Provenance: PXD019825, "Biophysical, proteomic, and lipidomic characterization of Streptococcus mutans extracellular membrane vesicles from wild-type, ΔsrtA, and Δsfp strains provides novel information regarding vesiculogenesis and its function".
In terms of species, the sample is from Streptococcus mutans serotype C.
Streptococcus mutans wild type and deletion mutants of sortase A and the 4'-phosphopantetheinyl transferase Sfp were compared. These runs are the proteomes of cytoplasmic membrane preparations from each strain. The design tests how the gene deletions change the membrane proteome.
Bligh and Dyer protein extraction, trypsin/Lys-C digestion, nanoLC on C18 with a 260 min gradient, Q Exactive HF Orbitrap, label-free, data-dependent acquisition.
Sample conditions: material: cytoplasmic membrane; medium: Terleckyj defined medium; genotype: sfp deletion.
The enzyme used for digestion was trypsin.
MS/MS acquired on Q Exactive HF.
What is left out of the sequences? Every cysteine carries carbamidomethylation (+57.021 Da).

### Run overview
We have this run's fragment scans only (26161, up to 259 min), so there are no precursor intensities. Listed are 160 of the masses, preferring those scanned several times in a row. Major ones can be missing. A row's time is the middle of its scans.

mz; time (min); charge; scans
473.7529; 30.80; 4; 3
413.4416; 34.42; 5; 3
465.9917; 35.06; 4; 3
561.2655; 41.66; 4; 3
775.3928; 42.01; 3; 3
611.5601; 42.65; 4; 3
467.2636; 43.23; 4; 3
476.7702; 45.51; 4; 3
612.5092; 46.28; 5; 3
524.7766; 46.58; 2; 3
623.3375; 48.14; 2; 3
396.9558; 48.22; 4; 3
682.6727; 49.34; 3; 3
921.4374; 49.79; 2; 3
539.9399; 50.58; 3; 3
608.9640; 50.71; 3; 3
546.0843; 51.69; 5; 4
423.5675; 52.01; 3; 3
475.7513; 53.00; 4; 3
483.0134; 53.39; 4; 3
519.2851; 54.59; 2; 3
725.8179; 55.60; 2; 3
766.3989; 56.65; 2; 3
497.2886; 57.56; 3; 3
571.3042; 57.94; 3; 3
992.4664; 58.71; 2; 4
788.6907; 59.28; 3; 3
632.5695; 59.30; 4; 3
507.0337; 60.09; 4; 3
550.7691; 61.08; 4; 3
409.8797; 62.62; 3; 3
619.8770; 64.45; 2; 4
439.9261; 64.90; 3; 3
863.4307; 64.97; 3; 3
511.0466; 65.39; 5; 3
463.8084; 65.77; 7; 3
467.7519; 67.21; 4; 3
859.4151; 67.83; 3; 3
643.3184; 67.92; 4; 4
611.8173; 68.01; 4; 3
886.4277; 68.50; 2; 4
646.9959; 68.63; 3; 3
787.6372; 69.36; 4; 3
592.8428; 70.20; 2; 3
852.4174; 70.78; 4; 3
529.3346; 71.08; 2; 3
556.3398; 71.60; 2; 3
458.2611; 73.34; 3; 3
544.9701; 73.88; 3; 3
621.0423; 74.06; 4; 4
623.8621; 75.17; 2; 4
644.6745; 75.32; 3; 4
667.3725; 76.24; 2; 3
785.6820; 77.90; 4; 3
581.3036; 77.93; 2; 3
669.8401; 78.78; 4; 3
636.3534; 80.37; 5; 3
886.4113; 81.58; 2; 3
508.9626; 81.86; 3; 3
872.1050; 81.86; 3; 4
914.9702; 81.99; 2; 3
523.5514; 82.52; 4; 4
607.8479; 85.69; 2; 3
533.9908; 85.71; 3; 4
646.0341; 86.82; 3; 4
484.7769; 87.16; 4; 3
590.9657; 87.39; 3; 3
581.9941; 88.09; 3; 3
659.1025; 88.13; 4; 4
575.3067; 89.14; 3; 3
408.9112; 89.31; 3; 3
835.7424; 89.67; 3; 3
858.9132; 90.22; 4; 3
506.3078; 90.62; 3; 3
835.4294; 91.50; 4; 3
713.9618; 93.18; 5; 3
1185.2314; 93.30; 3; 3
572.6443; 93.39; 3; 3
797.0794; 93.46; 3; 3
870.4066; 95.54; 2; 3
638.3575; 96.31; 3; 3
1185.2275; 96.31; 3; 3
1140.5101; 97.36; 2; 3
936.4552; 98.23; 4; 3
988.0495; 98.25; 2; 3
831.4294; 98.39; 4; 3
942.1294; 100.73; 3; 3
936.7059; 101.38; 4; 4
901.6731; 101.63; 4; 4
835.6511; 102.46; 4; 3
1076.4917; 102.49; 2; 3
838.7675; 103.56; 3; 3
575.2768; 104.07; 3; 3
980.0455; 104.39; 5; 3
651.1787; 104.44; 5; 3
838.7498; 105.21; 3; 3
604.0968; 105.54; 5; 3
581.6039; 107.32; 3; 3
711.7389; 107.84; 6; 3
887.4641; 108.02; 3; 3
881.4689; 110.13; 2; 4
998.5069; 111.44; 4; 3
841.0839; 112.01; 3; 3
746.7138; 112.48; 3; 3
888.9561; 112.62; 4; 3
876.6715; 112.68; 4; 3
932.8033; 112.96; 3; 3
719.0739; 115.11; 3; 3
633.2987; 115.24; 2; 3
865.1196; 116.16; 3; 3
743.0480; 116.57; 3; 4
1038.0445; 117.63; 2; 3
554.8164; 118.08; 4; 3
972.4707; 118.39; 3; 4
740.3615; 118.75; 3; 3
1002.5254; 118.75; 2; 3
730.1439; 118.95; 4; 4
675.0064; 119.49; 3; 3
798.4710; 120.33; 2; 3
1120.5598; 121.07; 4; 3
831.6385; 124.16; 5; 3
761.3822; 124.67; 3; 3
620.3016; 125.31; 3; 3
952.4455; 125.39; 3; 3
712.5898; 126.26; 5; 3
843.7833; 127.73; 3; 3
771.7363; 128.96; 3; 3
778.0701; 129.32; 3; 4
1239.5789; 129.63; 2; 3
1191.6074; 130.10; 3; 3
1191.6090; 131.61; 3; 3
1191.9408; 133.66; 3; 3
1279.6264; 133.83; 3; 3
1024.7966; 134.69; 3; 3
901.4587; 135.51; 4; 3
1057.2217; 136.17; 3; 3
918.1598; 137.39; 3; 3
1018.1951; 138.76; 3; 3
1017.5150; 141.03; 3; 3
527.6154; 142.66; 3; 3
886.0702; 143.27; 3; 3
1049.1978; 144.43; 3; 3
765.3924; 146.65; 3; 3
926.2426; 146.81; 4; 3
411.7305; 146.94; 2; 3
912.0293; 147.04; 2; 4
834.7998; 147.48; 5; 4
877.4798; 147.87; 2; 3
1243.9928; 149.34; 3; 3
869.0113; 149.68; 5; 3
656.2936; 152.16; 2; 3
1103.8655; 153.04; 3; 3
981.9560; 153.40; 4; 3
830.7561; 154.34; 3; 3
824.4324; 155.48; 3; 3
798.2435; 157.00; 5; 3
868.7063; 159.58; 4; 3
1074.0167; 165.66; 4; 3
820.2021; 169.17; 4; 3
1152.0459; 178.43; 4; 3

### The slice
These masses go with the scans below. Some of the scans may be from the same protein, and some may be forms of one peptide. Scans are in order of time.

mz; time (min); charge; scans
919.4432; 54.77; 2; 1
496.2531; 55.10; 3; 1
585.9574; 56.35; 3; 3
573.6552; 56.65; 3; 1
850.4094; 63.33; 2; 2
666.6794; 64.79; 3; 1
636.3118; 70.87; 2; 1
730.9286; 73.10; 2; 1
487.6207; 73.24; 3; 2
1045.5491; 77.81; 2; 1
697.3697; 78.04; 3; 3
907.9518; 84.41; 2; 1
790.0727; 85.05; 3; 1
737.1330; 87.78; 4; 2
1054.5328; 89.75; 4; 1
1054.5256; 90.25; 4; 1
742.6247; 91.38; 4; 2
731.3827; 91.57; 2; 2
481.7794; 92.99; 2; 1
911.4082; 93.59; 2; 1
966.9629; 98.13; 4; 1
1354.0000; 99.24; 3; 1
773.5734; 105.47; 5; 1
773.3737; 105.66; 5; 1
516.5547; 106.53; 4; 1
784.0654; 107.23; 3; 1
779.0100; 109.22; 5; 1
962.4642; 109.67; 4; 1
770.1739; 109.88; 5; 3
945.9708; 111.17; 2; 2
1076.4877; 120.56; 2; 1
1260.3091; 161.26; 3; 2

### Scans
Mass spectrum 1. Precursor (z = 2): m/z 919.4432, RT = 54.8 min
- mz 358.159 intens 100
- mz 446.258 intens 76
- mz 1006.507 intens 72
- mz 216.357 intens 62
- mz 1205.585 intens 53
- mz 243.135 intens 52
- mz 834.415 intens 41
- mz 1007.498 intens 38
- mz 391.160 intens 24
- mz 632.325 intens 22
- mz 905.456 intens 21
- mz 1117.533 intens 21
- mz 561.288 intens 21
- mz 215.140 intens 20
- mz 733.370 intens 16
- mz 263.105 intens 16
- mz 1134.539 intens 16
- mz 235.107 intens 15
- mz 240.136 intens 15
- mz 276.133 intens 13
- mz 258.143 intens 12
Candidate: LEDFQAQTATTADGIEK
Posterior probability: 99%
Alternatives: none found
Source protein: Phosphoglucomutase (IGS65_002860, A0AAX1K4R5)
Fragment assignments: [(358.16, "b3"), (446.26, "y4"), (1006.51, "y10"), (1205.59, "y12"), (243.14, "b2"), (834.42, "y8"), (391.16, "DFQ internal"), (632.33, "y6"), (905.46, "y9"), (1117.53, "y11-NH3"), (561.29, "y5"), (215.14, "a2"), (733.37, "y7"), (276.13, "FQ internal"), (258.14, "y2-H2O")]

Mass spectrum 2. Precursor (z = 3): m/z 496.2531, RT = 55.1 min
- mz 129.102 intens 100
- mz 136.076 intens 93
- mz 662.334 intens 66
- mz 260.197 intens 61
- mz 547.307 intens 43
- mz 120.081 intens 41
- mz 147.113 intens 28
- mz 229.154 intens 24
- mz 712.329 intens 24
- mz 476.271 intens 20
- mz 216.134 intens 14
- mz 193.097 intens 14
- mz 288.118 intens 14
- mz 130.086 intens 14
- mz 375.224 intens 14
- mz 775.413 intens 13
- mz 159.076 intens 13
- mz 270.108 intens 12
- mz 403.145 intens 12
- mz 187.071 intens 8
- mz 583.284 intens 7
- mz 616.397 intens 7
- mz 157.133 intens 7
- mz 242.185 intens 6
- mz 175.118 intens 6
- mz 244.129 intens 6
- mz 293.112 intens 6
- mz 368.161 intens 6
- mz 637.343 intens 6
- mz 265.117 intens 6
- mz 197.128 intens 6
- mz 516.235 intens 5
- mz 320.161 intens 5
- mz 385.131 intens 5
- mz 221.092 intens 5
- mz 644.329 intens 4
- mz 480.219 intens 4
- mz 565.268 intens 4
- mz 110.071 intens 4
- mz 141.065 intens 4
Candidate: SKFGYELDATDLK
Posterior probability: 99%
Alternatives: none found
Source protein: Asparagine--tRNA ligase (asnS, Q8DTM2)
Fragment assignments: [(129.10, "y1-H2O"), (136.08, "Imm-Y"), (662.33, "y6"), (260.20, "y2"), (547.31, "y5"), (120.08, "Imm-F"), (147.11, "y1"), (712.33, "b6"), (476.27, "y4"), (216.13, "b2"), (193.10, "GY-CO internal"), (288.12, "DAT internal"), (130.09, "y1-NH3"), (375.22, "y3"), (775.41, "y7"), (159.08, "DA-CO internal"), (270.11, "DAT-H2O internal"), (403.15, "DATD internal"), (187.07, "DA internal"), (583.28, "b5"), (242.19, "y2-H2O"), (293.11, "YE internal"), (368.16, "FGY internal"), (265.12, "YE-CO internal"), (221.09, "GY internal"), (644.33, "y6-H2O")]

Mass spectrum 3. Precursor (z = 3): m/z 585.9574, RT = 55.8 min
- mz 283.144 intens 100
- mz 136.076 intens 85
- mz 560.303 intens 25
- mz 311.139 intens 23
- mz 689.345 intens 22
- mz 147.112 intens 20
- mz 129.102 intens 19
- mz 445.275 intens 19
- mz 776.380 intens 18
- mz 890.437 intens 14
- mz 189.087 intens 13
Candidate: FYIATVGNNSEDAQVK
Posterior probability: 90%
Alternatives: none found
Source protein: Phosphoglucomutase (IGS65_002860, A0AAX1K4R5)
Fragment assignments: [(283.14, "a2"), (136.08, "Imm-Y"), (560.30, "y5"), (311.14, "b2"), (689.35, "y6"), (147.11, "y1"), (129.10, "y1-H2O"), (445.28, "y4"), (776.38, "y7")]

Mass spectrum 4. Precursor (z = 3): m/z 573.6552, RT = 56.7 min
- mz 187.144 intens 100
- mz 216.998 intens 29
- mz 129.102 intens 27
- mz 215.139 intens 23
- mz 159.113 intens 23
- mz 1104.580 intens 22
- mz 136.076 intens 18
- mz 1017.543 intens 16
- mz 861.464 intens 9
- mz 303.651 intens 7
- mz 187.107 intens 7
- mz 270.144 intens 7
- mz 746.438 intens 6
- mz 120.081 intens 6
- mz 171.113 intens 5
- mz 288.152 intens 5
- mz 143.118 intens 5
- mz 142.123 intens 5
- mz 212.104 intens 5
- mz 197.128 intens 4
Candidate: TISVTLSGVDGATEIKK
Posterior probability: 90%
Alternatives: none found
Source protein: Phosphoglucomutase (IGS65_002860, A0AAX1K4R5)
Fragment assignments: [(187.14, "a2"), (129.10, "y1-H2O"), (215.14, "b2"), (159.11, "SV-CO internal"), (1104.58, "y11"), (1017.54, "y10"), (861.46, "y8"), (187.11, "SV internal"), (270.14, "SVT-H2O internal"), (746.44, "y7"), (288.15, "SVT internal"), (197.13, "b2-H2O")]

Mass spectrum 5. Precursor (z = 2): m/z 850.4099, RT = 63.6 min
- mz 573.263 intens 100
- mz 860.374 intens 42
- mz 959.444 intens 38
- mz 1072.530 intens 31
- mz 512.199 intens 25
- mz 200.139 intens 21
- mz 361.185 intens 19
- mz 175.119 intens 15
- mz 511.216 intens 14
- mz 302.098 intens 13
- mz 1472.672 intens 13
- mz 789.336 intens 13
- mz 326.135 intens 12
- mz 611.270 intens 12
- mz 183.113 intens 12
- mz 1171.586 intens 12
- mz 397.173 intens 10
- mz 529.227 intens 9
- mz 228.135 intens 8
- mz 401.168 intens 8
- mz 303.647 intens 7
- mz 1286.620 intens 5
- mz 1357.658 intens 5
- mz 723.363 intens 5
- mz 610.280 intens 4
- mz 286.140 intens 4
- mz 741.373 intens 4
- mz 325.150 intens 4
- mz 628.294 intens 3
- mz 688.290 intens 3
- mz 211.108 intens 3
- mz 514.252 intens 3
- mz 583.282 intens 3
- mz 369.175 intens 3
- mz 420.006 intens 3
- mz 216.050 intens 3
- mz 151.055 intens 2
Candidate: QVDADVLVATDPDADR
Posterior probability: 99%
Alternatives: none found
Source protein: Phosphoglucomutase (IGS65_002860, A0AAX1K4R5)
Fragment assignments: [(573.26, "y5"), (860.37, "y8"), (959.44, "y9"), (1072.53, "y10"), (512.20, "b5-NH3"), (200.14, "a2"), (361.19, "y3"), (175.12, "y1"), (511.22, "b5-H2O"), (302.10, "DAD internal"), (1472.67, "y14"), (789.34, "y7"), (326.14, "b3-NH3"), (611.27, "b6-NH3"), (1171.59, "y11"), (397.17, "b4-NH3"), (529.23, "b5"), (228.14, "b2"), (401.17, "VDAD internal"), (1286.62, "y12"), (1357.66, "y13"), (723.36, "b7-H2O"), (610.28, "b6-H2O"), (286.14, "VDA internal"), (741.37, "b7"), (325.15, "b3-H2O"), (628.29, "b6"), (688.29, "y6"), (211.11, "b2-NH3")]

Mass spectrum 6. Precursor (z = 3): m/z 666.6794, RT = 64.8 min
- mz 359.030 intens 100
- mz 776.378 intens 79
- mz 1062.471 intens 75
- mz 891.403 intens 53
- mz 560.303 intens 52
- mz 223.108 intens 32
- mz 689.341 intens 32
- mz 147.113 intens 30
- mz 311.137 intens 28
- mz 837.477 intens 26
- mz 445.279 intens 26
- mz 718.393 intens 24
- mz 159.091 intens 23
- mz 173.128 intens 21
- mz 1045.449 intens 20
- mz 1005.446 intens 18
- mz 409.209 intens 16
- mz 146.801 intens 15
Relative to scan 3, this peptide measures about 242.17 Da heavier. Shared peaks include that scan's y1, y4, y5, y6 and y7.
Candidate: IKFYIATVGNN(+0.98)SEDAQVK
Posterior probability: 95%
Alternatives: IKFYIATVGN(+0.98)NSEDAQVK (confidence 5%)
The peaks do not settle the modification site.
Source protein: Phosphoglucomutase (IGS65_002860, A0AAX1K4R5)
Fragment assignments (top candidate): [(776.38, "y7"), (1062.47, "y10"), (891.40, "y8"), (560.30, "y5"), (689.34, "y6"), (147.11, "y1"), (311.14, "FY internal"), (837.48, "b7"), (445.28, "y4"), (1045.45, "y10-NH3"), (1005.45, "y9")]

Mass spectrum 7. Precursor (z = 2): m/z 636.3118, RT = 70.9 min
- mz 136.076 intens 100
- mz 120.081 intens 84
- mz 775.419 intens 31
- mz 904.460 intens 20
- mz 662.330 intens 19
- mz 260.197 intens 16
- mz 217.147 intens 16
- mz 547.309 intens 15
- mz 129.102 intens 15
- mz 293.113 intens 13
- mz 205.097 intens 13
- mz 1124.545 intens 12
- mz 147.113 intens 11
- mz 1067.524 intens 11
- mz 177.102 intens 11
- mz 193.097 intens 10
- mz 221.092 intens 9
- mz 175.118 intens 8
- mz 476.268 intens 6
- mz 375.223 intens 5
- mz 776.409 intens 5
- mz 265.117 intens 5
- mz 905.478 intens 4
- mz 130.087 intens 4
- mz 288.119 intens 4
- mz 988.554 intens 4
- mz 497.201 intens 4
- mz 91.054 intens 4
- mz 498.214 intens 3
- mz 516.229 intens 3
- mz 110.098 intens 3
Relative to scan 2, the neutral mass is about 215.13 Da lighter. The peaks in common include scan 2's y1, y2, y3, y4, y5, y6 and y7. Moved by the same mass: scan 2's b6 to 497.20 (b4 here).
Candidate: FGYELDATDLK
Posterior probability: 99%
Alternatives: none found
Source protein: Asparagine--tRNA ligase (asnS, Q8DTM2)
Fragment assignments: [(136.08, "Imm-Y"), (120.08, "Imm-F"), (775.42, "y7"), (904.46, "y8"), (662.33, "y6"), (260.20, "y2"), (547.31, "y5"), (129.10, "y1-H2O"), (293.11, "YE internal"), (205.10, "b2"), (1124.55, "y10"), (147.11, "y1"), (1067.52, "y9"), (177.10, "a2"), (193.10, "GY-CO internal"), (221.09, "GY internal"), (476.27, "y4"), (375.22, "y3"), (265.12, "YE-CO internal"), (130.09, "y1-NH3"), (288.12, "DAT internal"), (497.20, "b4")]

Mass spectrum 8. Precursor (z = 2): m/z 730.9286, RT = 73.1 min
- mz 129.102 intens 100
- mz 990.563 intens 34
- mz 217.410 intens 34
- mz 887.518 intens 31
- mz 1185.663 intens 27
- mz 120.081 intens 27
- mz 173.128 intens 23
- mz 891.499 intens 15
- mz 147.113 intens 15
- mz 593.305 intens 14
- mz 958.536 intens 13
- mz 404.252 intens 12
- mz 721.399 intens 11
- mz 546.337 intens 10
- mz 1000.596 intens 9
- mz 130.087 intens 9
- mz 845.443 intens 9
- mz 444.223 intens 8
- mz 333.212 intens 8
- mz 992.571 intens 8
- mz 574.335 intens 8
Candidate: KFANIGDVIVASVK
Posterior probability: 99%
Alternatives: none found
Source protein: Large ribosomal subunit protein uL14 (rplN, Q8DS23)
Fragment assignments: [(129.10, "y1-H2O"), (887.52, "y9"), (1185.66, "y12"), (120.08, "Imm-F"), (147.11, "y1"), (958.54, "b9"), (404.25, "y4"), (546.34, "a5"), (1000.60, "y10"), (130.09, "y1-NH3"), (845.44, "b8"), (444.22, "b4-NH3"), (333.21, "y3"), (574.34, "b5")]

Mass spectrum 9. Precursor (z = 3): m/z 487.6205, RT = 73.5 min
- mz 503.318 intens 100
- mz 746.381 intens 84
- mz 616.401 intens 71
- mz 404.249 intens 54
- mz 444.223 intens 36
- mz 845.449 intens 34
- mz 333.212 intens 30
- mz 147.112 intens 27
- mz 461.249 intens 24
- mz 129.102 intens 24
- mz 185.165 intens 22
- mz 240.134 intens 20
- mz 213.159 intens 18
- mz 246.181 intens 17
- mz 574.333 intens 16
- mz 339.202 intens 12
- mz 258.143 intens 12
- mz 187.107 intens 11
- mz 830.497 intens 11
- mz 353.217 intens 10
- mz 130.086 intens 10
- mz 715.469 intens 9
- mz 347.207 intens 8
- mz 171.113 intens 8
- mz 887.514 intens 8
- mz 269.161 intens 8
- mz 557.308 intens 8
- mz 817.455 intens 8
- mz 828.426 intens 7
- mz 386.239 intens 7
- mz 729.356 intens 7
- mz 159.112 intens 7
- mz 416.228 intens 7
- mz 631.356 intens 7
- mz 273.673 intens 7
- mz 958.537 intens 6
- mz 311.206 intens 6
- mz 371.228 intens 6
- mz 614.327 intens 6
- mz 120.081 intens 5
The same neutral mass as scan 8, in a different charge state and at about the same time. Recurring here: scan 8's b5, b8, b9, y1, y3, y4 and y9.
Candidate: KFANIGDVIVASVK
Posterior probability: 99%
Alternatives: none found
Source protein: Large ribosomal subunit protein uL14 (rplN, Q8DS23)
Fragment assignments: [(503.32, "y5"), (746.38, "b7"), (616.40, "y6"), (404.25, "y4"), (444.22, "b4-NH3"), (845.45, "b8"), (333.21, "y3"), (147.11, "y1"), (461.25, "b4"), (129.10, "y1-H2O"), (185.17, "VI-CO internal"), (240.13, "VAS-H2O internal"), (213.16, "VI internal"), (246.18, "y2"), (574.33, "b5"), (258.14, "VAS internal"), (187.11, "SV internal"), (830.50, "y8"), (130.09, "y1-NH3"), (715.47, "y7"), (347.21, "b3"), (171.11, "IG internal"), (887.51, "y9"), (557.31, "b5-NH3"), (817.46, "a8"), (828.43, "b8-NH3"), (386.24, "y4-H2O"), (729.36, "b7-NH3"), (159.11, "SV-CO internal"), (631.36, "b6"), (958.54, "b9"), (371.23, "IVAS internal"), (614.33, "b6-NH3"), (120.08, "Imm-F")]

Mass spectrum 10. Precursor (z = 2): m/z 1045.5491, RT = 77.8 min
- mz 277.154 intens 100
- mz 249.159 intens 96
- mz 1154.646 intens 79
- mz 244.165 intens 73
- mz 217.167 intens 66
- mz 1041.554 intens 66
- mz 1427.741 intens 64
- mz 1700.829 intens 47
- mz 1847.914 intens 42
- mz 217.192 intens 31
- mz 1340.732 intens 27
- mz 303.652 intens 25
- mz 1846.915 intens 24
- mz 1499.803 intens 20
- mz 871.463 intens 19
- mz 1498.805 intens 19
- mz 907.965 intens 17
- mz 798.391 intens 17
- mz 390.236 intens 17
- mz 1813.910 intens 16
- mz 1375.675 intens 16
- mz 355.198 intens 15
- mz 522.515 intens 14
Candidate: YILSDASWIAVRPSGTEPK
Posterior probability: 99%
Alternatives: none found
Source protein: Phosphoglucomutase (IGS65_002860, A0AAX1K4R5)
Fragment assignments: [(277.15, "b2"), (249.16, "a2"), (1154.65, "y11"), (244.17, "y2"), (1041.55, "y10"), (1427.74, "y13"), (1700.83, "y16"), (1847.91, "b17 iso1"), (1340.73, "y12"), (1846.92, "b17"), (1499.80, "y14 iso1"), (871.46, "y8"), (1498.81, "y14"), (390.24, "b3"), (1813.91, "y17"), (355.20, "y3-H2O")]

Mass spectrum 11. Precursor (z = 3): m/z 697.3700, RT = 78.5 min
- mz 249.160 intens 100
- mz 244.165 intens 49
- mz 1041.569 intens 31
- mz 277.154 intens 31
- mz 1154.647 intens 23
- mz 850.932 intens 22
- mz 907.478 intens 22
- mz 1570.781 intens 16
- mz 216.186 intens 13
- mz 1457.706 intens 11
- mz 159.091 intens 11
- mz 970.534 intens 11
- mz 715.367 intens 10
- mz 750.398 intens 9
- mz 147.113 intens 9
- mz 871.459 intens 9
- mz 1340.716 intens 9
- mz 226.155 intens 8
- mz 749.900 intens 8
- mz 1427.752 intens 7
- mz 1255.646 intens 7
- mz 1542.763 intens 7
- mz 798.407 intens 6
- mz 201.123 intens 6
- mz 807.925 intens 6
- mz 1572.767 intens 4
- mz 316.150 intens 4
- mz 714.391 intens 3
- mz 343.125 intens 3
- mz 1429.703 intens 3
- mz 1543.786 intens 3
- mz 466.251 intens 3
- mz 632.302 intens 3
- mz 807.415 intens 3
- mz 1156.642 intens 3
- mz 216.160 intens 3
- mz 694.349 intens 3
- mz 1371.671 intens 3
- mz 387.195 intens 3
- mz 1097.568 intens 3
The same neutral mass as scan 10, at another charge. Recurring here: scan 10's b2, y2, y8, y10, y11, y12 and y13.
Candidate: YILSDASWIAVRPSGTEPK
Posterior probability: 99%
Alternatives: none found
Source protein: Phosphoglucomutase (IGS65_002860, A0AAX1K4R5)
Fragment assignments: [(249.16, "a2"), (244.17, "y2"), (1041.57, "y10"), (277.15, "b2"), (1154.65, "y11"), (850.93, "y16 2+"), (907.48, "y17 2+"), (159.09, "Imm-W"), (970.53, "y9"), (715.37, "y7"), (750.40, "y14 2+ iso1"), (147.11, "y1"), (871.46, "y8"), (1340.72, "y12"), (226.16, "y2-H2O"), (749.90, "y14 2+"), (1427.75, "y13"), (798.41, "y15-H2O 2+"), (201.12, "LS internal"), (316.15, "LSD internal"), (714.39, "y13 2+"), (807.42, "y15 2+")]

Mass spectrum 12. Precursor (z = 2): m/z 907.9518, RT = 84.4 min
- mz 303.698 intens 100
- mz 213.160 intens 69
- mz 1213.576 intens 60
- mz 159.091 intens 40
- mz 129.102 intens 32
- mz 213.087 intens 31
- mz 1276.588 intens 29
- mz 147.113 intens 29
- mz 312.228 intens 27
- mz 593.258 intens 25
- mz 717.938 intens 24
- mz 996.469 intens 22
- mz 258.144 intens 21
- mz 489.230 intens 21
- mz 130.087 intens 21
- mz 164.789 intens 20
Candidate: LPDYLHQELLAMDEK
Posterior probability: 90%
Alternatives: none found
Source protein: Phosphoglucomutase (IGS65_002860, A0AAX1K4R5)
Fragment assignments: [(1213.58, "y10"), (129.10, "y1-H2O"), (147.11, "y1"), (593.26, "y5"), (996.47, "b8"), (258.14, "y2-H2O"), (489.23, "b4"), (130.09, "y1-NH3")]

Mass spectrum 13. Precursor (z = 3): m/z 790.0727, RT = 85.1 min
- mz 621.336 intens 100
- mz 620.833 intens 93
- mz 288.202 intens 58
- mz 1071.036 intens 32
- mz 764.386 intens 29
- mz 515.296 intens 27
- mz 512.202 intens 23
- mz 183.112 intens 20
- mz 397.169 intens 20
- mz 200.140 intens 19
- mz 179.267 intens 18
Candidate: Q(+0.98)VDADVLVATDPDADRLGVEIR
Posterior probability: 20%
Alternatives: QVDADVLVATDPDADRLGVEIR as its M+1 isotope (confidence 10%); something else (confidence 70%)
Source protein: Phosphoglucomutase (IGS65_002860, A0AAX1K4R5), if the peptide is right
Fragment assignments (top candidate): [(621.34, "y11 2+ iso1"), (620.83, "y11 2+"), (288.20, "y2"), (764.39, "y14 2+"), (512.20, "b5-H2O"), (397.17, "b4-H2O")]

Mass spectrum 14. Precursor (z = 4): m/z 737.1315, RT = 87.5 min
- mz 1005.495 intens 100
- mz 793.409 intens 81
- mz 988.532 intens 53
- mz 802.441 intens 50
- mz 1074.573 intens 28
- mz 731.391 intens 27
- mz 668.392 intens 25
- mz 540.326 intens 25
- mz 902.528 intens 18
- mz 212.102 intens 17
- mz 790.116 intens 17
Candidate: RALAQAGFDSVQVVEAQAVPDPDFSTVK
Posterior probability: 60%
Alternatives: something else (confidence 40%)
Source protein: Phosphoglucomutase (IGS65_002860, A0AAX1K4R5), if the peptide is right
Fragment assignments: [(1005.50, "y9"), (793.41, "y7"), (668.39, "b7"), (540.33, "b5")]

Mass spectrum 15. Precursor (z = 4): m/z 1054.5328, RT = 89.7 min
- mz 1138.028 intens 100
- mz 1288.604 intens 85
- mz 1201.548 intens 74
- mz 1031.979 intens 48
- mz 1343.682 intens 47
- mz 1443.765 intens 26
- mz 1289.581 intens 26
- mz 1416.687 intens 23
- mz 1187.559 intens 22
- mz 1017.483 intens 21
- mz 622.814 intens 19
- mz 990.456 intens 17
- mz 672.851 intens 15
Candidate: RALAQAGFDSVQVVEAQAVPDPDFSTVKSPNPENQEAFR
Posterior probability: 60%
Alternatives: something else (confidence 40%)
Source protein: Phosphoglucomutase (IGS65_002860, A0AAX1K4R5), if the peptide is right
Fragment assignments: [(1138.03, "y20 2+"), (1288.60, "y11"), (1201.55, "y10"), (1031.98, "y18 2+"), (1343.68, "b13"), (1416.69, "y12"), (1187.56, "y21 2+"), (1017.48, "b10"), (622.81, "b12 2+"), (990.46, "y8")]

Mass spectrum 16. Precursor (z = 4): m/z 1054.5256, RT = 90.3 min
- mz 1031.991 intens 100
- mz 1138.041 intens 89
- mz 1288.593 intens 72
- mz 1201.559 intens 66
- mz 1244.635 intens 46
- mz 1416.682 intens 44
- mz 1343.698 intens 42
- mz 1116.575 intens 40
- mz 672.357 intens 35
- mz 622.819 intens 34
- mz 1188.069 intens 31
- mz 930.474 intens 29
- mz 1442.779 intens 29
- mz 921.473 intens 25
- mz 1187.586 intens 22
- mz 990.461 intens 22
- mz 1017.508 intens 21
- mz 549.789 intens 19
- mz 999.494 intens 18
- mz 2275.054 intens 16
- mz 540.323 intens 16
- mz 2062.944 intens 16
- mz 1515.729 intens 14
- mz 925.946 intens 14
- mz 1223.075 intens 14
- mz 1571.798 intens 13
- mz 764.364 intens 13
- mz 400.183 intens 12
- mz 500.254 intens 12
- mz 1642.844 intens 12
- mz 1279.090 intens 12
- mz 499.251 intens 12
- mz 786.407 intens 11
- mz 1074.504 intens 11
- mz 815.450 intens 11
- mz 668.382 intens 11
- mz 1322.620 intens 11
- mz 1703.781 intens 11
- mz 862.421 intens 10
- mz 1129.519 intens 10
Candidate: RALAQAGFDSVQVVEAQAVPDPDFSTVKSPNPENQEAFR
Posterior probability: 99%
Alternatives: none found
Source protein: Phosphoglucomutase (IGS65_002860, A0AAX1K4R5)
Fragment assignments: [(1031.99, "y18 2+"), (1138.04, "y20 2+"), (1288.59, "y11"), (1201.56, "y10"), (1244.64, "b12"), (1416.68, "y12"), (1343.70, "b13"), (1116.58, "b11"), (672.36, "b13 2+"), (622.82, "b12 2+"), (930.47, "b9"), (1442.78, "b14"), (921.47, "b18 2+"), (990.46, "y8"), (1017.51, "b10"), (549.79, "b11-H2O 2+"), (999.49, "b10-H2O"), (2275.05, "y20"), (540.32, "b5"), (2062.94, "y18"), (1515.73, "y13"), (925.95, "y16 2+"), (1223.08, "y22 2+"), (1571.80, "b15"), (764.36, "y6"), (400.18, "EAQA internal"), (500.25, "b10-H2O 2+"), (1642.84, "b16"), (786.41, "b15 2+"), (815.45, "b8"), (668.38, "b7"), (1322.62, "y24 2+"), (1129.52, "y20-NH3 2+")]

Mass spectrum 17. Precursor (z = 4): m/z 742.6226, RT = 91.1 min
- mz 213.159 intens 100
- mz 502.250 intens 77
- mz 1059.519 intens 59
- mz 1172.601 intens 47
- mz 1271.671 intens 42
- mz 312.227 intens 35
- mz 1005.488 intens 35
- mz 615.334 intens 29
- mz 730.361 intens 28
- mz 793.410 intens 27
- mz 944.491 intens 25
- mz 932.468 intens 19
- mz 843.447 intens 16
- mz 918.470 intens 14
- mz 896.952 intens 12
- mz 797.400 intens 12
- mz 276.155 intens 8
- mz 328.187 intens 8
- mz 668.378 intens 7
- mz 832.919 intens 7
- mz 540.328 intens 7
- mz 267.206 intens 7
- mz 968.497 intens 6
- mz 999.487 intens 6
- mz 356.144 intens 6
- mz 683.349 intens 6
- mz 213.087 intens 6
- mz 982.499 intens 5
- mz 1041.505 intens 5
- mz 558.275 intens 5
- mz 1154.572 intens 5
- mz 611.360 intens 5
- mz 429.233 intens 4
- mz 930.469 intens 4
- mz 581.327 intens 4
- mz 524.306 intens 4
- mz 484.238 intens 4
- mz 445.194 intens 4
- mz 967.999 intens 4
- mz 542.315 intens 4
Candidate: RALAQAGFDSVQVVEAQAVPDPDFSTVK and a sodium ion in place of a proton (+21.982 Da), position not fixed by the fragments
Posterior probability: 40%
Alternatives: something else (confidence 60%)
Source protein: Phosphoglucomutase (IGS65_002860, A0AAX1K4R5), if the peptide is right
Fragment assignments: [(1005.49, "y9"), (793.41, "y7"), (932.47, "b18 2+"), (896.95, "b17 2+"), (797.40, "b15 2+"), (668.38, "b7"), (832.92, "b16 2+"), (540.33, "b5"), (683.35, "b13 2+"), (611.36, "b6"), (581.33, "y5")]

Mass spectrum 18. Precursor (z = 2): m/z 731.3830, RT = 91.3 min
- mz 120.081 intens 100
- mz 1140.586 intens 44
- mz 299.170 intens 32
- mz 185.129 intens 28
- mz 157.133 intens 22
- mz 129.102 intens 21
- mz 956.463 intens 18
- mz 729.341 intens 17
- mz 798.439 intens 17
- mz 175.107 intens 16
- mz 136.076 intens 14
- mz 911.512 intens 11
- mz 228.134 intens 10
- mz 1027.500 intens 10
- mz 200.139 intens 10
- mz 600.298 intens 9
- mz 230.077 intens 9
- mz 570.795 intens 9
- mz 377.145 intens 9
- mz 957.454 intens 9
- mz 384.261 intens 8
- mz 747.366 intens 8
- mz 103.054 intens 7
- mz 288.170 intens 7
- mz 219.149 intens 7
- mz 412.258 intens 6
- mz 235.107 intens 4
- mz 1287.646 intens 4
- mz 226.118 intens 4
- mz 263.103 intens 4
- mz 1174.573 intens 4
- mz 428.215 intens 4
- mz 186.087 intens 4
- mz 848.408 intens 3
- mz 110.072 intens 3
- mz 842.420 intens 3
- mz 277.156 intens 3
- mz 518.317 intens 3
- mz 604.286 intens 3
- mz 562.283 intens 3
Candidate: IANIEKEINDFVG
Posterior probability: 99%
Alternatives: none found
Source protein: Phosphoglucomutase (IGS65_002860, A0AAX1K4R5)
Fragment assignments: [(120.08, "Imm-F"), (1140.59, "b10"), (299.17, "b3"), (185.13, "b2"), (157.13, "a2"), (798.44, "b7"), (175.11, "y2"), (911.51, "b8"), (228.13, "NI internal"), (200.14, "NI-CO internal"), (230.08, "ND internal"), (570.80, "b10 2+"), (377.15, "NDF internal"), (384.26, "a4"), (412.26, "b4"), (235.11, "DF-CO internal"), (1287.65, "b11"), (263.10, "DF internal"), (428.22, "ANIE internal"), (186.09, "AN internal"), (562.28, "b10-NH3 2+")]

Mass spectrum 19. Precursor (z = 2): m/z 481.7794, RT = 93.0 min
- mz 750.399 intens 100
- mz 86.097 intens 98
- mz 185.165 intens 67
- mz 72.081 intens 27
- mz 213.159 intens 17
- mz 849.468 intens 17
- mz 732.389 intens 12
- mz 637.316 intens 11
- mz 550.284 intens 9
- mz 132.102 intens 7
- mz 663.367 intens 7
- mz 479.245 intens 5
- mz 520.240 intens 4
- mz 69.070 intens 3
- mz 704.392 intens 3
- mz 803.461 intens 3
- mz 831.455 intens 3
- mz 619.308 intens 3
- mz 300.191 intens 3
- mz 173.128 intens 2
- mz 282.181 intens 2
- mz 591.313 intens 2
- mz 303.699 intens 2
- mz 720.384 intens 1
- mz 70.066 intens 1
Candidate: IVSLAPEVL and a sodium ion in place of a proton (+21.982 Da), position not fixed by the fragments
Posterior probability: 90%
Alternatives: none found
Source protein: Large ribosomal subunit protein uL14 (rplN, Q8DS23)
Fragment assignments: [(750.40, "y7"), (86.10, "Imm-L/I"), (185.17, "a2"), (72.08, "Imm-V"), (213.16, "b2"), (849.47, "y8"), (732.39, "b7"), (550.28, "y5"), (132.10, "y1"), (663.37, "y6"), (479.25, "y4"), (704.39, "a7"), (803.46, "a8"), (831.46, "b8"), (300.19, "b3"), (282.18, "b3-H2O"), (70.07, "Imm-P")]

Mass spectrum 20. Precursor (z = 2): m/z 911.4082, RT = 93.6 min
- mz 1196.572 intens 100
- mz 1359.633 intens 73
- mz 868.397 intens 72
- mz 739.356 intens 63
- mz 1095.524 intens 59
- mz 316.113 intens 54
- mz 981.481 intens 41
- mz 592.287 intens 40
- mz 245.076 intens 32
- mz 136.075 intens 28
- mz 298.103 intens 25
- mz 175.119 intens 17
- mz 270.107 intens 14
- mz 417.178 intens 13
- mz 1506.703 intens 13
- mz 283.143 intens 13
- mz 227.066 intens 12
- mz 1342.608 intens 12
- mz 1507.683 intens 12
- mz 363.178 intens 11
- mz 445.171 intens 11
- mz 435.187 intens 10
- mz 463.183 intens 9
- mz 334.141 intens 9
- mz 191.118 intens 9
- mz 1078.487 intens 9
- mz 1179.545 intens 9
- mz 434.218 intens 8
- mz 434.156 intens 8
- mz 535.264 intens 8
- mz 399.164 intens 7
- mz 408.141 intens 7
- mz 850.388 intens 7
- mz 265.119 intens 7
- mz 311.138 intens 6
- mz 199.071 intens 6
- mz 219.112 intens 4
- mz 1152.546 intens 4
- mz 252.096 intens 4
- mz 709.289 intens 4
Candidate: EDAFYTNLEFGTAGMR
Posterior probability: 99%
Alternatives: none found
Source protein: Phosphoglucomutase (IGS65_002860, A0AAX1K4R5)
Fragment assignments: [(1196.57, "y11"), (1359.63, "y12"), (868.40, "y8"), (739.36, "y7"), (1095.52, "y10"), (316.11, "b3"), (981.48, "y9"), (592.29, "y6"), (245.08, "b2"), (136.08, "Imm-Y"), (298.10, "b3-H2O"), (175.12, "y1"), (1506.70, "y13"), (283.14, "FY-CO internal"), (227.07, "b2-H2O"), (1342.61, "y12-NH3"), (363.18, "y3"), (445.17, "b4-H2O"), (435.19, "a4"), (463.18, "b4"), (334.14, "DAF internal"), (191.12, "AF-CO internal"), (1179.55, "y11-NH3"), (434.22, "y4"), (535.26, "y5"), (850.39, "y8-H2O"), (265.12, "YT internal"), (311.14, "FY internal"), (219.11, "AF internal")]

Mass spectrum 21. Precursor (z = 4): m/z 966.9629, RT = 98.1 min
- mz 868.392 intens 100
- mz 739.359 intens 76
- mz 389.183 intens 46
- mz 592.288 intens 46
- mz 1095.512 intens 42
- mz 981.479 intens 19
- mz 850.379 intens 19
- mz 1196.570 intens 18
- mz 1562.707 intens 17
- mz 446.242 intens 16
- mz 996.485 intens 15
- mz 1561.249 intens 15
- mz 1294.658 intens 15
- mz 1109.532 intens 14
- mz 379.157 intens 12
Candidate: LPDYLHQELLAM(+15.99)DEKTKEDAFYTNLEFGTAGMR as its M+2 isotope
Posterior probability: 85%
Alternatives: something else (confidence 15%)
Source protein: Phosphoglucomutase (IGS65_002860, A0AAX1K4R5)
Fragment assignments: [(868.39, "y8"), (739.36, "y7"), (592.29, "y6"), (1095.51, "y10"), (981.48, "y9"), (850.38, "y8-H2O"), (1196.57, "y11"), (1562.71, "y27 2+"), (996.49, "b8"), (379.16, "YTN internal")]

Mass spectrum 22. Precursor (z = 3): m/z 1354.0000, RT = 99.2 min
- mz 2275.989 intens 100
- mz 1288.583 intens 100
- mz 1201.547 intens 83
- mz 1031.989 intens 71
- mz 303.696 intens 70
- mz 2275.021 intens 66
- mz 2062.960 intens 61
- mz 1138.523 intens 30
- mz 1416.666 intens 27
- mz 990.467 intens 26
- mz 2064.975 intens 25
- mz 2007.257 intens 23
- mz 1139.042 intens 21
Candidate: ALAQAGFDSVQVVEAQAVPDPDFSTVKSPNPENQEAFR as its M+1 isotope
Posterior probability: 55%
Alternatives: something else (confidence 45%)
Source protein: Phosphoglucomutase (IGS65_002860, A0AAX1K4R5), if the peptide is right
Fragment assignments: [(1288.58, "y11"), (1201.55, "y10"), (1031.99, "y18 2+"), (2275.02, "y20"), (2062.96, "y18"), (1416.67, "y12"), (990.47, "y8")]

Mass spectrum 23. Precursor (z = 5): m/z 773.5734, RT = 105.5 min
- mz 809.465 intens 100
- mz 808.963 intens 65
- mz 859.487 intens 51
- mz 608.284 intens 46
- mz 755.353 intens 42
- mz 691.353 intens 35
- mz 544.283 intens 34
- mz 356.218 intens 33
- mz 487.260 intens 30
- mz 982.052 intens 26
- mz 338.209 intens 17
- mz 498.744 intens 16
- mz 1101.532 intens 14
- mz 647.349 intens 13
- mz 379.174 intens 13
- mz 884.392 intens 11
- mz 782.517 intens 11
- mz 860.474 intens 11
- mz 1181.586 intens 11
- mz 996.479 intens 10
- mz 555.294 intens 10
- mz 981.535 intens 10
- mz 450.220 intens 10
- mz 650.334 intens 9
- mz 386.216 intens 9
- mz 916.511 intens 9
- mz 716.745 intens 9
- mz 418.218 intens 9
Candidate: LPDYLHQELLAMDEKTKEDAFYTNLEFGTAGM(+15.99)R as its M+1 isotope
Posterior probability: 85%
Alternatives: something else (confidence 15%)
Source protein: Phosphoglucomutase (IGS65_002860, A0AAX1K4R5)
Fragment assignments: [(608.28, "y6"), (755.35, "y7"), (691.35, "y7-CH4SO"), (544.28, "y6-CH4SO"), (356.22, "ELL internal"), (487.26, "y5-CH4SO"), (338.21, "ELL-H2O internal"), (498.74, "b8 2+"), (647.35, "b11 2+"), (379.17, "y3"), (884.39, "y8"), (996.48, "b8"), (555.29, "b9 2+"), (450.22, "y4"), (386.22, "y4-CH4SO")]

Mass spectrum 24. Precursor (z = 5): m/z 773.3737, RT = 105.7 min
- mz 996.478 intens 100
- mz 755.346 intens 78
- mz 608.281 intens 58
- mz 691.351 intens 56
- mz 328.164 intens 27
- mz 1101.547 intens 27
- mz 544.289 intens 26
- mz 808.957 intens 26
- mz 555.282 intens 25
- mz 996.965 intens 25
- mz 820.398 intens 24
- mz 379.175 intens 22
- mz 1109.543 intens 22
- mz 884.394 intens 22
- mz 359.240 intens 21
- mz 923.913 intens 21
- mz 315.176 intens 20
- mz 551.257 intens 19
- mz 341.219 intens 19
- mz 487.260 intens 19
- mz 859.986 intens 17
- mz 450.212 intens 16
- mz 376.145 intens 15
Candidate: LPDYLHQELLAMDEKTKEDAFYTNLEFGTAGM(+15.99)R
Posterior probability: 90%
Alternatives: none found
Source protein: Phosphoglucomutase (IGS65_002860, A0AAX1K4R5)
Fragment assignments: [(996.48, "b8"), (755.35, "y7"), (608.28, "y6"), (691.35, "y7-CH4SO"), (555.28, "b9 2+"), (820.40, "y8-CH4SO"), (379.18, "y3"), (1109.54, "b9"), (884.39, "y8"), (315.18, "y3-CH4SO"), (551.26, "y5"), (487.26, "y5-CH4SO"), (450.21, "y4")]

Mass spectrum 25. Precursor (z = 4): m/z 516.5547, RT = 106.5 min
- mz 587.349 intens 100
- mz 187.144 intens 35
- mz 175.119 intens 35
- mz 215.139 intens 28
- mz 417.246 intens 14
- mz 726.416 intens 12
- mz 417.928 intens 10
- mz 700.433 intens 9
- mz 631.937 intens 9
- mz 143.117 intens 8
Candidate: TLIQGVLDRAPQALGILER
Posterior probability: 90%
Alternatives: none found
Source protein: Asparagine--tRNA ligase (asnS, Q8DTM2)
Fragment assignments: [(587.35, "y5"), (187.14, "a2"), (175.12, "y1"), (215.14, "b2"), (417.25, "y3"), (726.42, "y13 2+"), (700.43, "y6")]

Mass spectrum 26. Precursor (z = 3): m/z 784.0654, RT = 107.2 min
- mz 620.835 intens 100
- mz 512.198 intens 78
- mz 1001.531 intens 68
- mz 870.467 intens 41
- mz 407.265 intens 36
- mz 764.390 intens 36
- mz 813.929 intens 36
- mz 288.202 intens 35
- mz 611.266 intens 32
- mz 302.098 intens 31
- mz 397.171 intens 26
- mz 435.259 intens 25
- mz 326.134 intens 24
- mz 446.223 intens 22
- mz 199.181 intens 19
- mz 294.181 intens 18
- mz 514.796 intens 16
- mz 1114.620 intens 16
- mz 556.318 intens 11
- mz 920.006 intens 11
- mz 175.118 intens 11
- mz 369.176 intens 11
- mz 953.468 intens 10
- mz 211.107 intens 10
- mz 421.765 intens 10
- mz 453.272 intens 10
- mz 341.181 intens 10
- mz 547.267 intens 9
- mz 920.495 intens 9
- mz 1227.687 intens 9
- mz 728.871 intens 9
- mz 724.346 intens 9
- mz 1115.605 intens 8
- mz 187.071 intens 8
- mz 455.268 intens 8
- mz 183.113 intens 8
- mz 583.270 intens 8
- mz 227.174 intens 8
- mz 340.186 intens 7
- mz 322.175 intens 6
Candidate: (-17.03)-QVDADVLVATDPDADRLGVEIR
Posterior probability: 99%
Alternatives: none found
Source protein: Phosphoglucomutase (IGS65_002860, A0AAX1K4R5)
Fragment assignments: [(620.84, "y11 2+"), (512.20, "b5"), (870.47, "y16 2+"), (764.39, "y14 2+"), (813.93, "y15 2+"), (288.20, "y2"), (611.27, "b6"), (302.10, "DAD internal"), (397.17, "b4"), (326.13, "b3"), (514.80, "y9 2+"), (920.01, "y17 2+"), (175.12, "y1"), (369.18, "a4"), (211.11, "b2"), (421.77, "y7 2+"), (728.87, "y13 2+"), (724.35, "b7"), (187.07, "DA internal"), (183.11, "a2"), (583.27, "a6")]

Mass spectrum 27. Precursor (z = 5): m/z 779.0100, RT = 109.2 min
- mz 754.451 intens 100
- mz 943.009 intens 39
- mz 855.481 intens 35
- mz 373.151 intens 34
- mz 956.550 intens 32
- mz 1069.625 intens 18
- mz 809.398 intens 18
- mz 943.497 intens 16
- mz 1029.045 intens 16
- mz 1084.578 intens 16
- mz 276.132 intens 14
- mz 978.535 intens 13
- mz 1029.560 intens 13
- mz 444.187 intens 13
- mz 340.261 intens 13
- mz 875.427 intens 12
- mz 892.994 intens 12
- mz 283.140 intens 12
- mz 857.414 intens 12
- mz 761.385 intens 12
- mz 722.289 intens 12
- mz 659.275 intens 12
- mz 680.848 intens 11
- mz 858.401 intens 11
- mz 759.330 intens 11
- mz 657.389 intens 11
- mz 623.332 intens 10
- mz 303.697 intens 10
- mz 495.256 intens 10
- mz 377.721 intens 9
Candidate: QFNATDVVKLEDFQAQTATTADGIEKLTTPPSNVLK
Posterior probability: 90%
Alternatives: none found
Source protein: Phosphoglucomutase (IGS65_002860, A0AAX1K4R5)
Fragment assignments: [(754.45, "y7"), (943.01, "y18 2+"), (855.48, "y8"), (373.15, "b3-NH3"), (956.55, "y9"), (1069.63, "y10"), (809.40, "b14-H2O 2+"), (1029.05, "y20 2+"), (1084.58, "y21-NH3 2+"), (276.13, "b2"), (978.54, "y19 2+"), (444.19, "b4-NH3"), (875.43, "b8"), (857.41, "b8-H2O"), (659.28, "b6-H2O"), (680.85, "b12 2+"), (858.40, "b8-NH3"), (759.33, "b7-NH3"), (657.39, "y6"), (623.33, "b11 2+"), (495.26, "PPSNV internal"), (377.72, "y7 2+")]

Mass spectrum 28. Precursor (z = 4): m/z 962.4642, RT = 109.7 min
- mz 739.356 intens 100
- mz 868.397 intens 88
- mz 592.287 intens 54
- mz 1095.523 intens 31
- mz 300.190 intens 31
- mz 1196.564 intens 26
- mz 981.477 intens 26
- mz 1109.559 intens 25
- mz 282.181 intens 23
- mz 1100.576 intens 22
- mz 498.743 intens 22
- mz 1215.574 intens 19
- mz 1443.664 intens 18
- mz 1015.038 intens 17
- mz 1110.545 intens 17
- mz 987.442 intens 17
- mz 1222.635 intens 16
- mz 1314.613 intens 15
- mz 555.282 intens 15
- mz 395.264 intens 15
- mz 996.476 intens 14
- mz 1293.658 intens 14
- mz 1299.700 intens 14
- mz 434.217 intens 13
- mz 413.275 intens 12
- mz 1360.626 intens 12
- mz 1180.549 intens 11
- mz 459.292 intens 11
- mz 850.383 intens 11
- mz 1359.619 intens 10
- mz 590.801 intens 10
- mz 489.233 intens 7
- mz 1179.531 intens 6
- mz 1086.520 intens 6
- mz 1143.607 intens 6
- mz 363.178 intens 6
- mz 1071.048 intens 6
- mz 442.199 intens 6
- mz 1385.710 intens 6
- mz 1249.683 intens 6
Compared with scan 24, this peptide measures about 16.00 Da lighter. The peaks in common include scan 24's b8, b9 and b9 2+. Shifted by that mass: scan 24's y3 to 363.18, y4 to 434.22, y6 to 592.29, y7 to 739.36, y8 to 868.40.
Candidate: LPDYLHQELLAMDEKTKEDAFYTNLEFGTAGMR
Posterior probability: 90%
Alternatives: none found
Source protein: Phosphoglucomutase (IGS65_002860, A0AAX1K4R5)
Fragment assignments: [(739.36, "y7"), (868.40, "y8"), (592.29, "y6"), (1095.52, "y10"), (1196.56, "y11"), (981.48, "y9"), (1109.56, "b9"), (498.74, "b8 2+"), (1222.64, "b10"), (555.28, "b9 2+"), (996.48, "b8"), (434.22, "y4"), (1360.63, "y24-H2O 2+"), (850.38, "y8-H2O"), (1359.62, "y12"), (489.23, "b4"), (1179.53, "y11-NH3"), (363.18, "y3")]

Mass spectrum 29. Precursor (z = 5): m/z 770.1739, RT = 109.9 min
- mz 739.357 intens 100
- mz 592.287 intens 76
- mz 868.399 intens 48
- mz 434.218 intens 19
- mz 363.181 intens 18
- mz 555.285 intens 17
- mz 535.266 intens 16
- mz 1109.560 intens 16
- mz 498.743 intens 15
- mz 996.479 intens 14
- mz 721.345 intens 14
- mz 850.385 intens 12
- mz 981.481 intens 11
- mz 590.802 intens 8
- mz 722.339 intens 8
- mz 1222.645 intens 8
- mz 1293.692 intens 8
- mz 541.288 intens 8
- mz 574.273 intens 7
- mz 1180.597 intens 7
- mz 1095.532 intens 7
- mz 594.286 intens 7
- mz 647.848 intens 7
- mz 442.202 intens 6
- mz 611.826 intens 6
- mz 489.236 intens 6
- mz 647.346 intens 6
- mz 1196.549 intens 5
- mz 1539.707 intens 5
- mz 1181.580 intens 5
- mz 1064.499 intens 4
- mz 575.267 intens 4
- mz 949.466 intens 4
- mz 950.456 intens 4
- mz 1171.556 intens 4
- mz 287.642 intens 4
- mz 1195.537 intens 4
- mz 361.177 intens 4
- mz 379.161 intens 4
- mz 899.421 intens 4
Same neutral mass as scan 28, at another charge and at about the same time. Shared peaks include that scan's b10, y3, y4, y6, y7, y8, y9 and y10.
Candidate: LPDYLHQELLAMDEKTKEDAFYTNLEFGTAGMR
Posterior probability: 90%
Alternatives: none found
Source protein: Phosphoglucomutase (IGS65_002860, A0AAX1K4R5)
Fragment assignments: [(739.36, "y7"), (592.29, "y6"), (868.40, "y8"), (434.22, "y4"), (363.18, "y3"), (555.29, "b9 2+"), (535.27, "y5"), (1109.56, "b9"), (498.74, "b8 2+"), (996.48, "b8"), (721.35, "y7-H2O"), (850.39, "y8-H2O"), (981.48, "y9"), (1222.65, "b10"), (1293.69, "b11"), (574.27, "y6-H2O"), (1095.53, "y10"), (647.85, "b11 2+ iso1"), (611.83, "b10 2+"), (489.24, "b4"), (647.35, "b11 2+"), (949.47, "b16 2+"), (287.64, "y6-H2O 2+"), (361.18, "y7-H2O 2+"), (379.16, "YTN internal")]

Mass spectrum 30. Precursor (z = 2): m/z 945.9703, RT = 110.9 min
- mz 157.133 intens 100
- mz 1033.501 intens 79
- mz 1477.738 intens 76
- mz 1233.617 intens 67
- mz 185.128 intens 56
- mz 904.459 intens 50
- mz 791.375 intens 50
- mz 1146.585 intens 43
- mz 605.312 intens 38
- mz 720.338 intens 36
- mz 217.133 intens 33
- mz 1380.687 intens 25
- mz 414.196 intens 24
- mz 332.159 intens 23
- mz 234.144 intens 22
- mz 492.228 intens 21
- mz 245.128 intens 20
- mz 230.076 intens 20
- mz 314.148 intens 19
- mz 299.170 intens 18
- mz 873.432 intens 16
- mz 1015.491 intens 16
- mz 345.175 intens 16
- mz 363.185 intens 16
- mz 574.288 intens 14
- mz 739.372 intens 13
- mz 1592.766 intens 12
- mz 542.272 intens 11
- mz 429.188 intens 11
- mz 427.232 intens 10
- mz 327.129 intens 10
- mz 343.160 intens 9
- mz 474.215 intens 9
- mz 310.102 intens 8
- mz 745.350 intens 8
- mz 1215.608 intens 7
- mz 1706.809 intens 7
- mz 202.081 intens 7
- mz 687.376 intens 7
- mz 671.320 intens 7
Candidate: AINDPFSIELADLEESK
Posterior probability: 99%
Alternatives: none found
Source protein: Phosphoglucomutase (IGS65_002860, A0AAX1K4R5)
Fragment assignments: [(157.13, "a2"), (1033.50, "y9"), (1477.74, "y13"), (1233.62, "y11"), (185.13, "b2"), (904.46, "y8"), (791.38, "y7"), (1146.59, "y10"), (605.31, "y5"), (720.34, "y6"), (217.13, "PF-CO internal"), (1380.69, "y12"), (414.20, "b4"), (332.16, "PFS internal"), (234.14, "y2"), (492.23, "y4"), (245.13, "PF internal"), (230.08, "ND internal"), (314.15, "PFS-H2O internal"), (299.17, "b3"), (1015.49, "y9-H2O"), (345.18, "y3-H2O"), (363.19, "y3"), (574.29, "PFSIE internal"), (739.37, "y13 2+"), (1592.77, "y14"), (327.13, "NDP internal"), (343.16, "IND internal"), (474.22, "y4-H2O"), (745.35, "b7"), (1215.61, "y11-H2O"), (1706.81, "y15"), (202.08, "ND-CO internal")]

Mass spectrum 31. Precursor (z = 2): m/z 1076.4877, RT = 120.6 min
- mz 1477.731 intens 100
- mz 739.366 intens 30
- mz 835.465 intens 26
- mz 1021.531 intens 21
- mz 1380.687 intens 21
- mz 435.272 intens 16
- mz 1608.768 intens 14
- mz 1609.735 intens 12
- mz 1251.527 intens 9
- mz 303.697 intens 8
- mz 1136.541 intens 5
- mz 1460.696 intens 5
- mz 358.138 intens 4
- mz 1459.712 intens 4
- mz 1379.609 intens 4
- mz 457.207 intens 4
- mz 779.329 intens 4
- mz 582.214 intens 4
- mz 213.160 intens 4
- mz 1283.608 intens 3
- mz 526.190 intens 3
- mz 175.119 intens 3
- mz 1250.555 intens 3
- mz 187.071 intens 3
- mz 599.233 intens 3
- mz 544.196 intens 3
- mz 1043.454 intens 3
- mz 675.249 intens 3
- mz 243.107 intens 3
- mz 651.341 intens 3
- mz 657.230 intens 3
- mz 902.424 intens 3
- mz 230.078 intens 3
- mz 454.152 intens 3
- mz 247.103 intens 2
Candidate: GEDGGQMPPFDADALTDFIR
Posterior probability: 99%
Alternatives: none found
Source protein: Phosphoglucomutase (IGS65_002860, A0AAX1K4R5)
Fragment assignments: [(1477.73, "y13"), (739.37, "y13 2+"), (835.47, "y7"), (1021.53, "y9"), (1380.69, "y12"), (435.27, "y3"), (1608.77, "y14"), (1136.54, "y10"), (1460.70, "y13-NH3"), (1459.71, "y13-H2O"), (457.21, "PPFD internal"), (1283.61, "y11"), (526.19, "b6-H2O"), (175.12, "y1"), (187.07, "b2"), (544.20, "b6"), (675.25, "b7"), (243.11, "GGQ internal"), (651.34, "y5"), (657.23, "b7-H2O"), (230.08, "DGG internal")]

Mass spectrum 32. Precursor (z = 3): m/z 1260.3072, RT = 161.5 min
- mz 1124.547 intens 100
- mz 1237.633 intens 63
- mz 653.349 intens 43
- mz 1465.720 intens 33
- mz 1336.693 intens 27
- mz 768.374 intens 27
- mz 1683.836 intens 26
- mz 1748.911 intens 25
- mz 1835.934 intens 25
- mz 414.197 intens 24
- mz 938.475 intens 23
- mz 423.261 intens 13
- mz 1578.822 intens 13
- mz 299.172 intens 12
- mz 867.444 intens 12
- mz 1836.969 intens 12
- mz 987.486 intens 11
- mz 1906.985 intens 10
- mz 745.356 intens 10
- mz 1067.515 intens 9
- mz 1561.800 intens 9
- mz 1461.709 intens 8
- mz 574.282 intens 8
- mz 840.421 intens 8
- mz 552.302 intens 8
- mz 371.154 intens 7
Candidate: unknown

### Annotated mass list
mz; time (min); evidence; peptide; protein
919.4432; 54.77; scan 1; LEDFQAQTATTADGIEK; Phosphoglucomutase (A0AAX1K4R5)
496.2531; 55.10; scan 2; SKFGYELDATDLK; asnS
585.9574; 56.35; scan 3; FYIATVGNNSEDAQVK; Phosphoglucomutase (A0AAX1K4R5)
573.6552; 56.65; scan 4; TISVTLSGVDGATEIKK; Phosphoglucomutase (A0AAX1K4R5)
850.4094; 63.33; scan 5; QVDADVLVATDPDADR; Phosphoglucomutase (A0AAX1K4R5)
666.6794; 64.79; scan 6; IKFYIATVGNN(+0.98)SEDAQVK (site uncertain); Phosphoglucomutase (A0AAX1K4R5)
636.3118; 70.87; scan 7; FGYELDATDLK; asnS
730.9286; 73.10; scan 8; KFANIGDVIVASVK; rplN
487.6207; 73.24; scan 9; KFANIGDVIVASVK; rplN
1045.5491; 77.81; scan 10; YILSDASWIAVRPSGTEPK; Phosphoglucomutase (A0AAX1K4R5)
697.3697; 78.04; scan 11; YILSDASWIAVRPSGTEPK; Phosphoglucomutase (A0AAX1K4R5)
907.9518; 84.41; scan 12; LPDYLHQELLAMDEK; Phosphoglucomutase (A0AAX1K4R5)
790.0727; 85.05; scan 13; Q(+0.98)VDADVLVATDPDADRLGVEIR (only a guess); Phosphoglucomutase (A0AAX1K4R5), if the peptide is right
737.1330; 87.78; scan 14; RALAQAGFDSVQVVEAQAVPDPDFSTVK (uncertain); Phosphoglucomutase (A0AAX1K4R5), if the peptide is right
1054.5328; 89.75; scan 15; RALAQAGFDSVQVVEAQAVPDPDFSTVKSPNPENQEAFR (uncertain); Phosphoglucomutase (A0AAX1K4R5), if the peptide is right
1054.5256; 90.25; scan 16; RALAQAGFDSVQVVEAQAVPDPDFSTVKSPNPENQEAFR; Phosphoglucomutase (A0AAX1K4R5)
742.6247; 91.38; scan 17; RALAQAGFDSVQVVEAQAVPDPDFSTVK with a sodium ion in place of a proton (+21.982 Da); the site is not settled (only a guess); Phosphoglucomutase (A0AAX1K4R5), if the peptide is right
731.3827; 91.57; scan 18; IANIEKEINDFVG; Phosphoglucomutase (A0AAX1K4R5)
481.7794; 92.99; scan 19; IVSLAPEVL with a sodium ion in place of a proton (+21.982 Da) (unlocalised); rplN
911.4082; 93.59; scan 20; EDAFYTNLEFGTAGMR; Phosphoglucomutase (A0AAX1K4R5)
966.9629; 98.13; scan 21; LPDYLHQELLAM(+15.99)DEKTKEDAFYTNLEFGTAGMR as its M+2 isotope; Phosphoglucomutase (A0AAX1K4R5)
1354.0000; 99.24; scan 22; ALAQAGFDSVQVVEAQAVPDPDFSTVKSPNPENQEAFR as its M+1 isotope (uncertain); Phosphoglucomutase (A0AAX1K4R5), if the peptide is right
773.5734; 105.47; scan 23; LPDYLHQELLAMDEKTKEDAFYTNLEFGTAGM(+15.99)R as its M+1 isotope; Phosphoglucomutase (A0AAX1K4R5)
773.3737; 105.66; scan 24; LPDYLHQELLAMDEKTKEDAFYTNLEFGTAGM(+15.99)R; Phosphoglucomutase (A0AAX1K4R5)
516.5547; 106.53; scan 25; TLIQGVLDRAPQALGILER; asnS
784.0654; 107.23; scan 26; (-17.03)-QVDADVLVATDPDADRLGVEIR; Phosphoglucomutase (A0AAX1K4R5)
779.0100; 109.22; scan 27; QFNATDVVKLEDFQAQTATTADGIEKLTTPPSNVLK; Phosphoglucomutase (A0AAX1K4R5)
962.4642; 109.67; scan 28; LPDYLHQELLAMDEKTKEDAFYTNLEFGTAGMR; Phosphoglucomutase (A0AAX1K4R5)
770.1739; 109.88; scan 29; LPDYLHQELLAMDEKTKEDAFYTNLEFGTAGMR; Phosphoglucomutase (A0AAX1K4R5)
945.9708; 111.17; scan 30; AINDPFSIELADLEESK; Phosphoglucomutase (A0AAX1K4R5)
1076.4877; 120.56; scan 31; GEDGGQMPPFDADALTDFIR; Phosphoglucomutase (A0AAX1K4R5)
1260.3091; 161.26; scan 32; unlabelled; -

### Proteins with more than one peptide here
- Scans 1, 3, 4, 5, 6, 10, 11, 12, 16, 18, 20, 21, 23, 24, 26, 27, 28, 29, 30 and 31: 15 peptides of Phosphoglucomutase (IGS65_002860, A0AAX1K4R5). These scans cover residues 16-48, 157-193, 247-285, 293-314, 458-474 and 486-571 of its 571 residues. Scans 13, 14, 15, 17 and 22 may belong here too.
- Scans 2, 7 and 25: 3 peptides of Asparagine--tRNA ligase (asnS, Q8DTM2). These scans cover residues 92-104 and 255-273 of its 448 residues.
- Scans 8, 9 and 19: 2 peptides of Large ribosomal subunit protein uL14 (rplN, Q8DS23). These scans cover residues 31-44 and 114-122 of its 122 residues.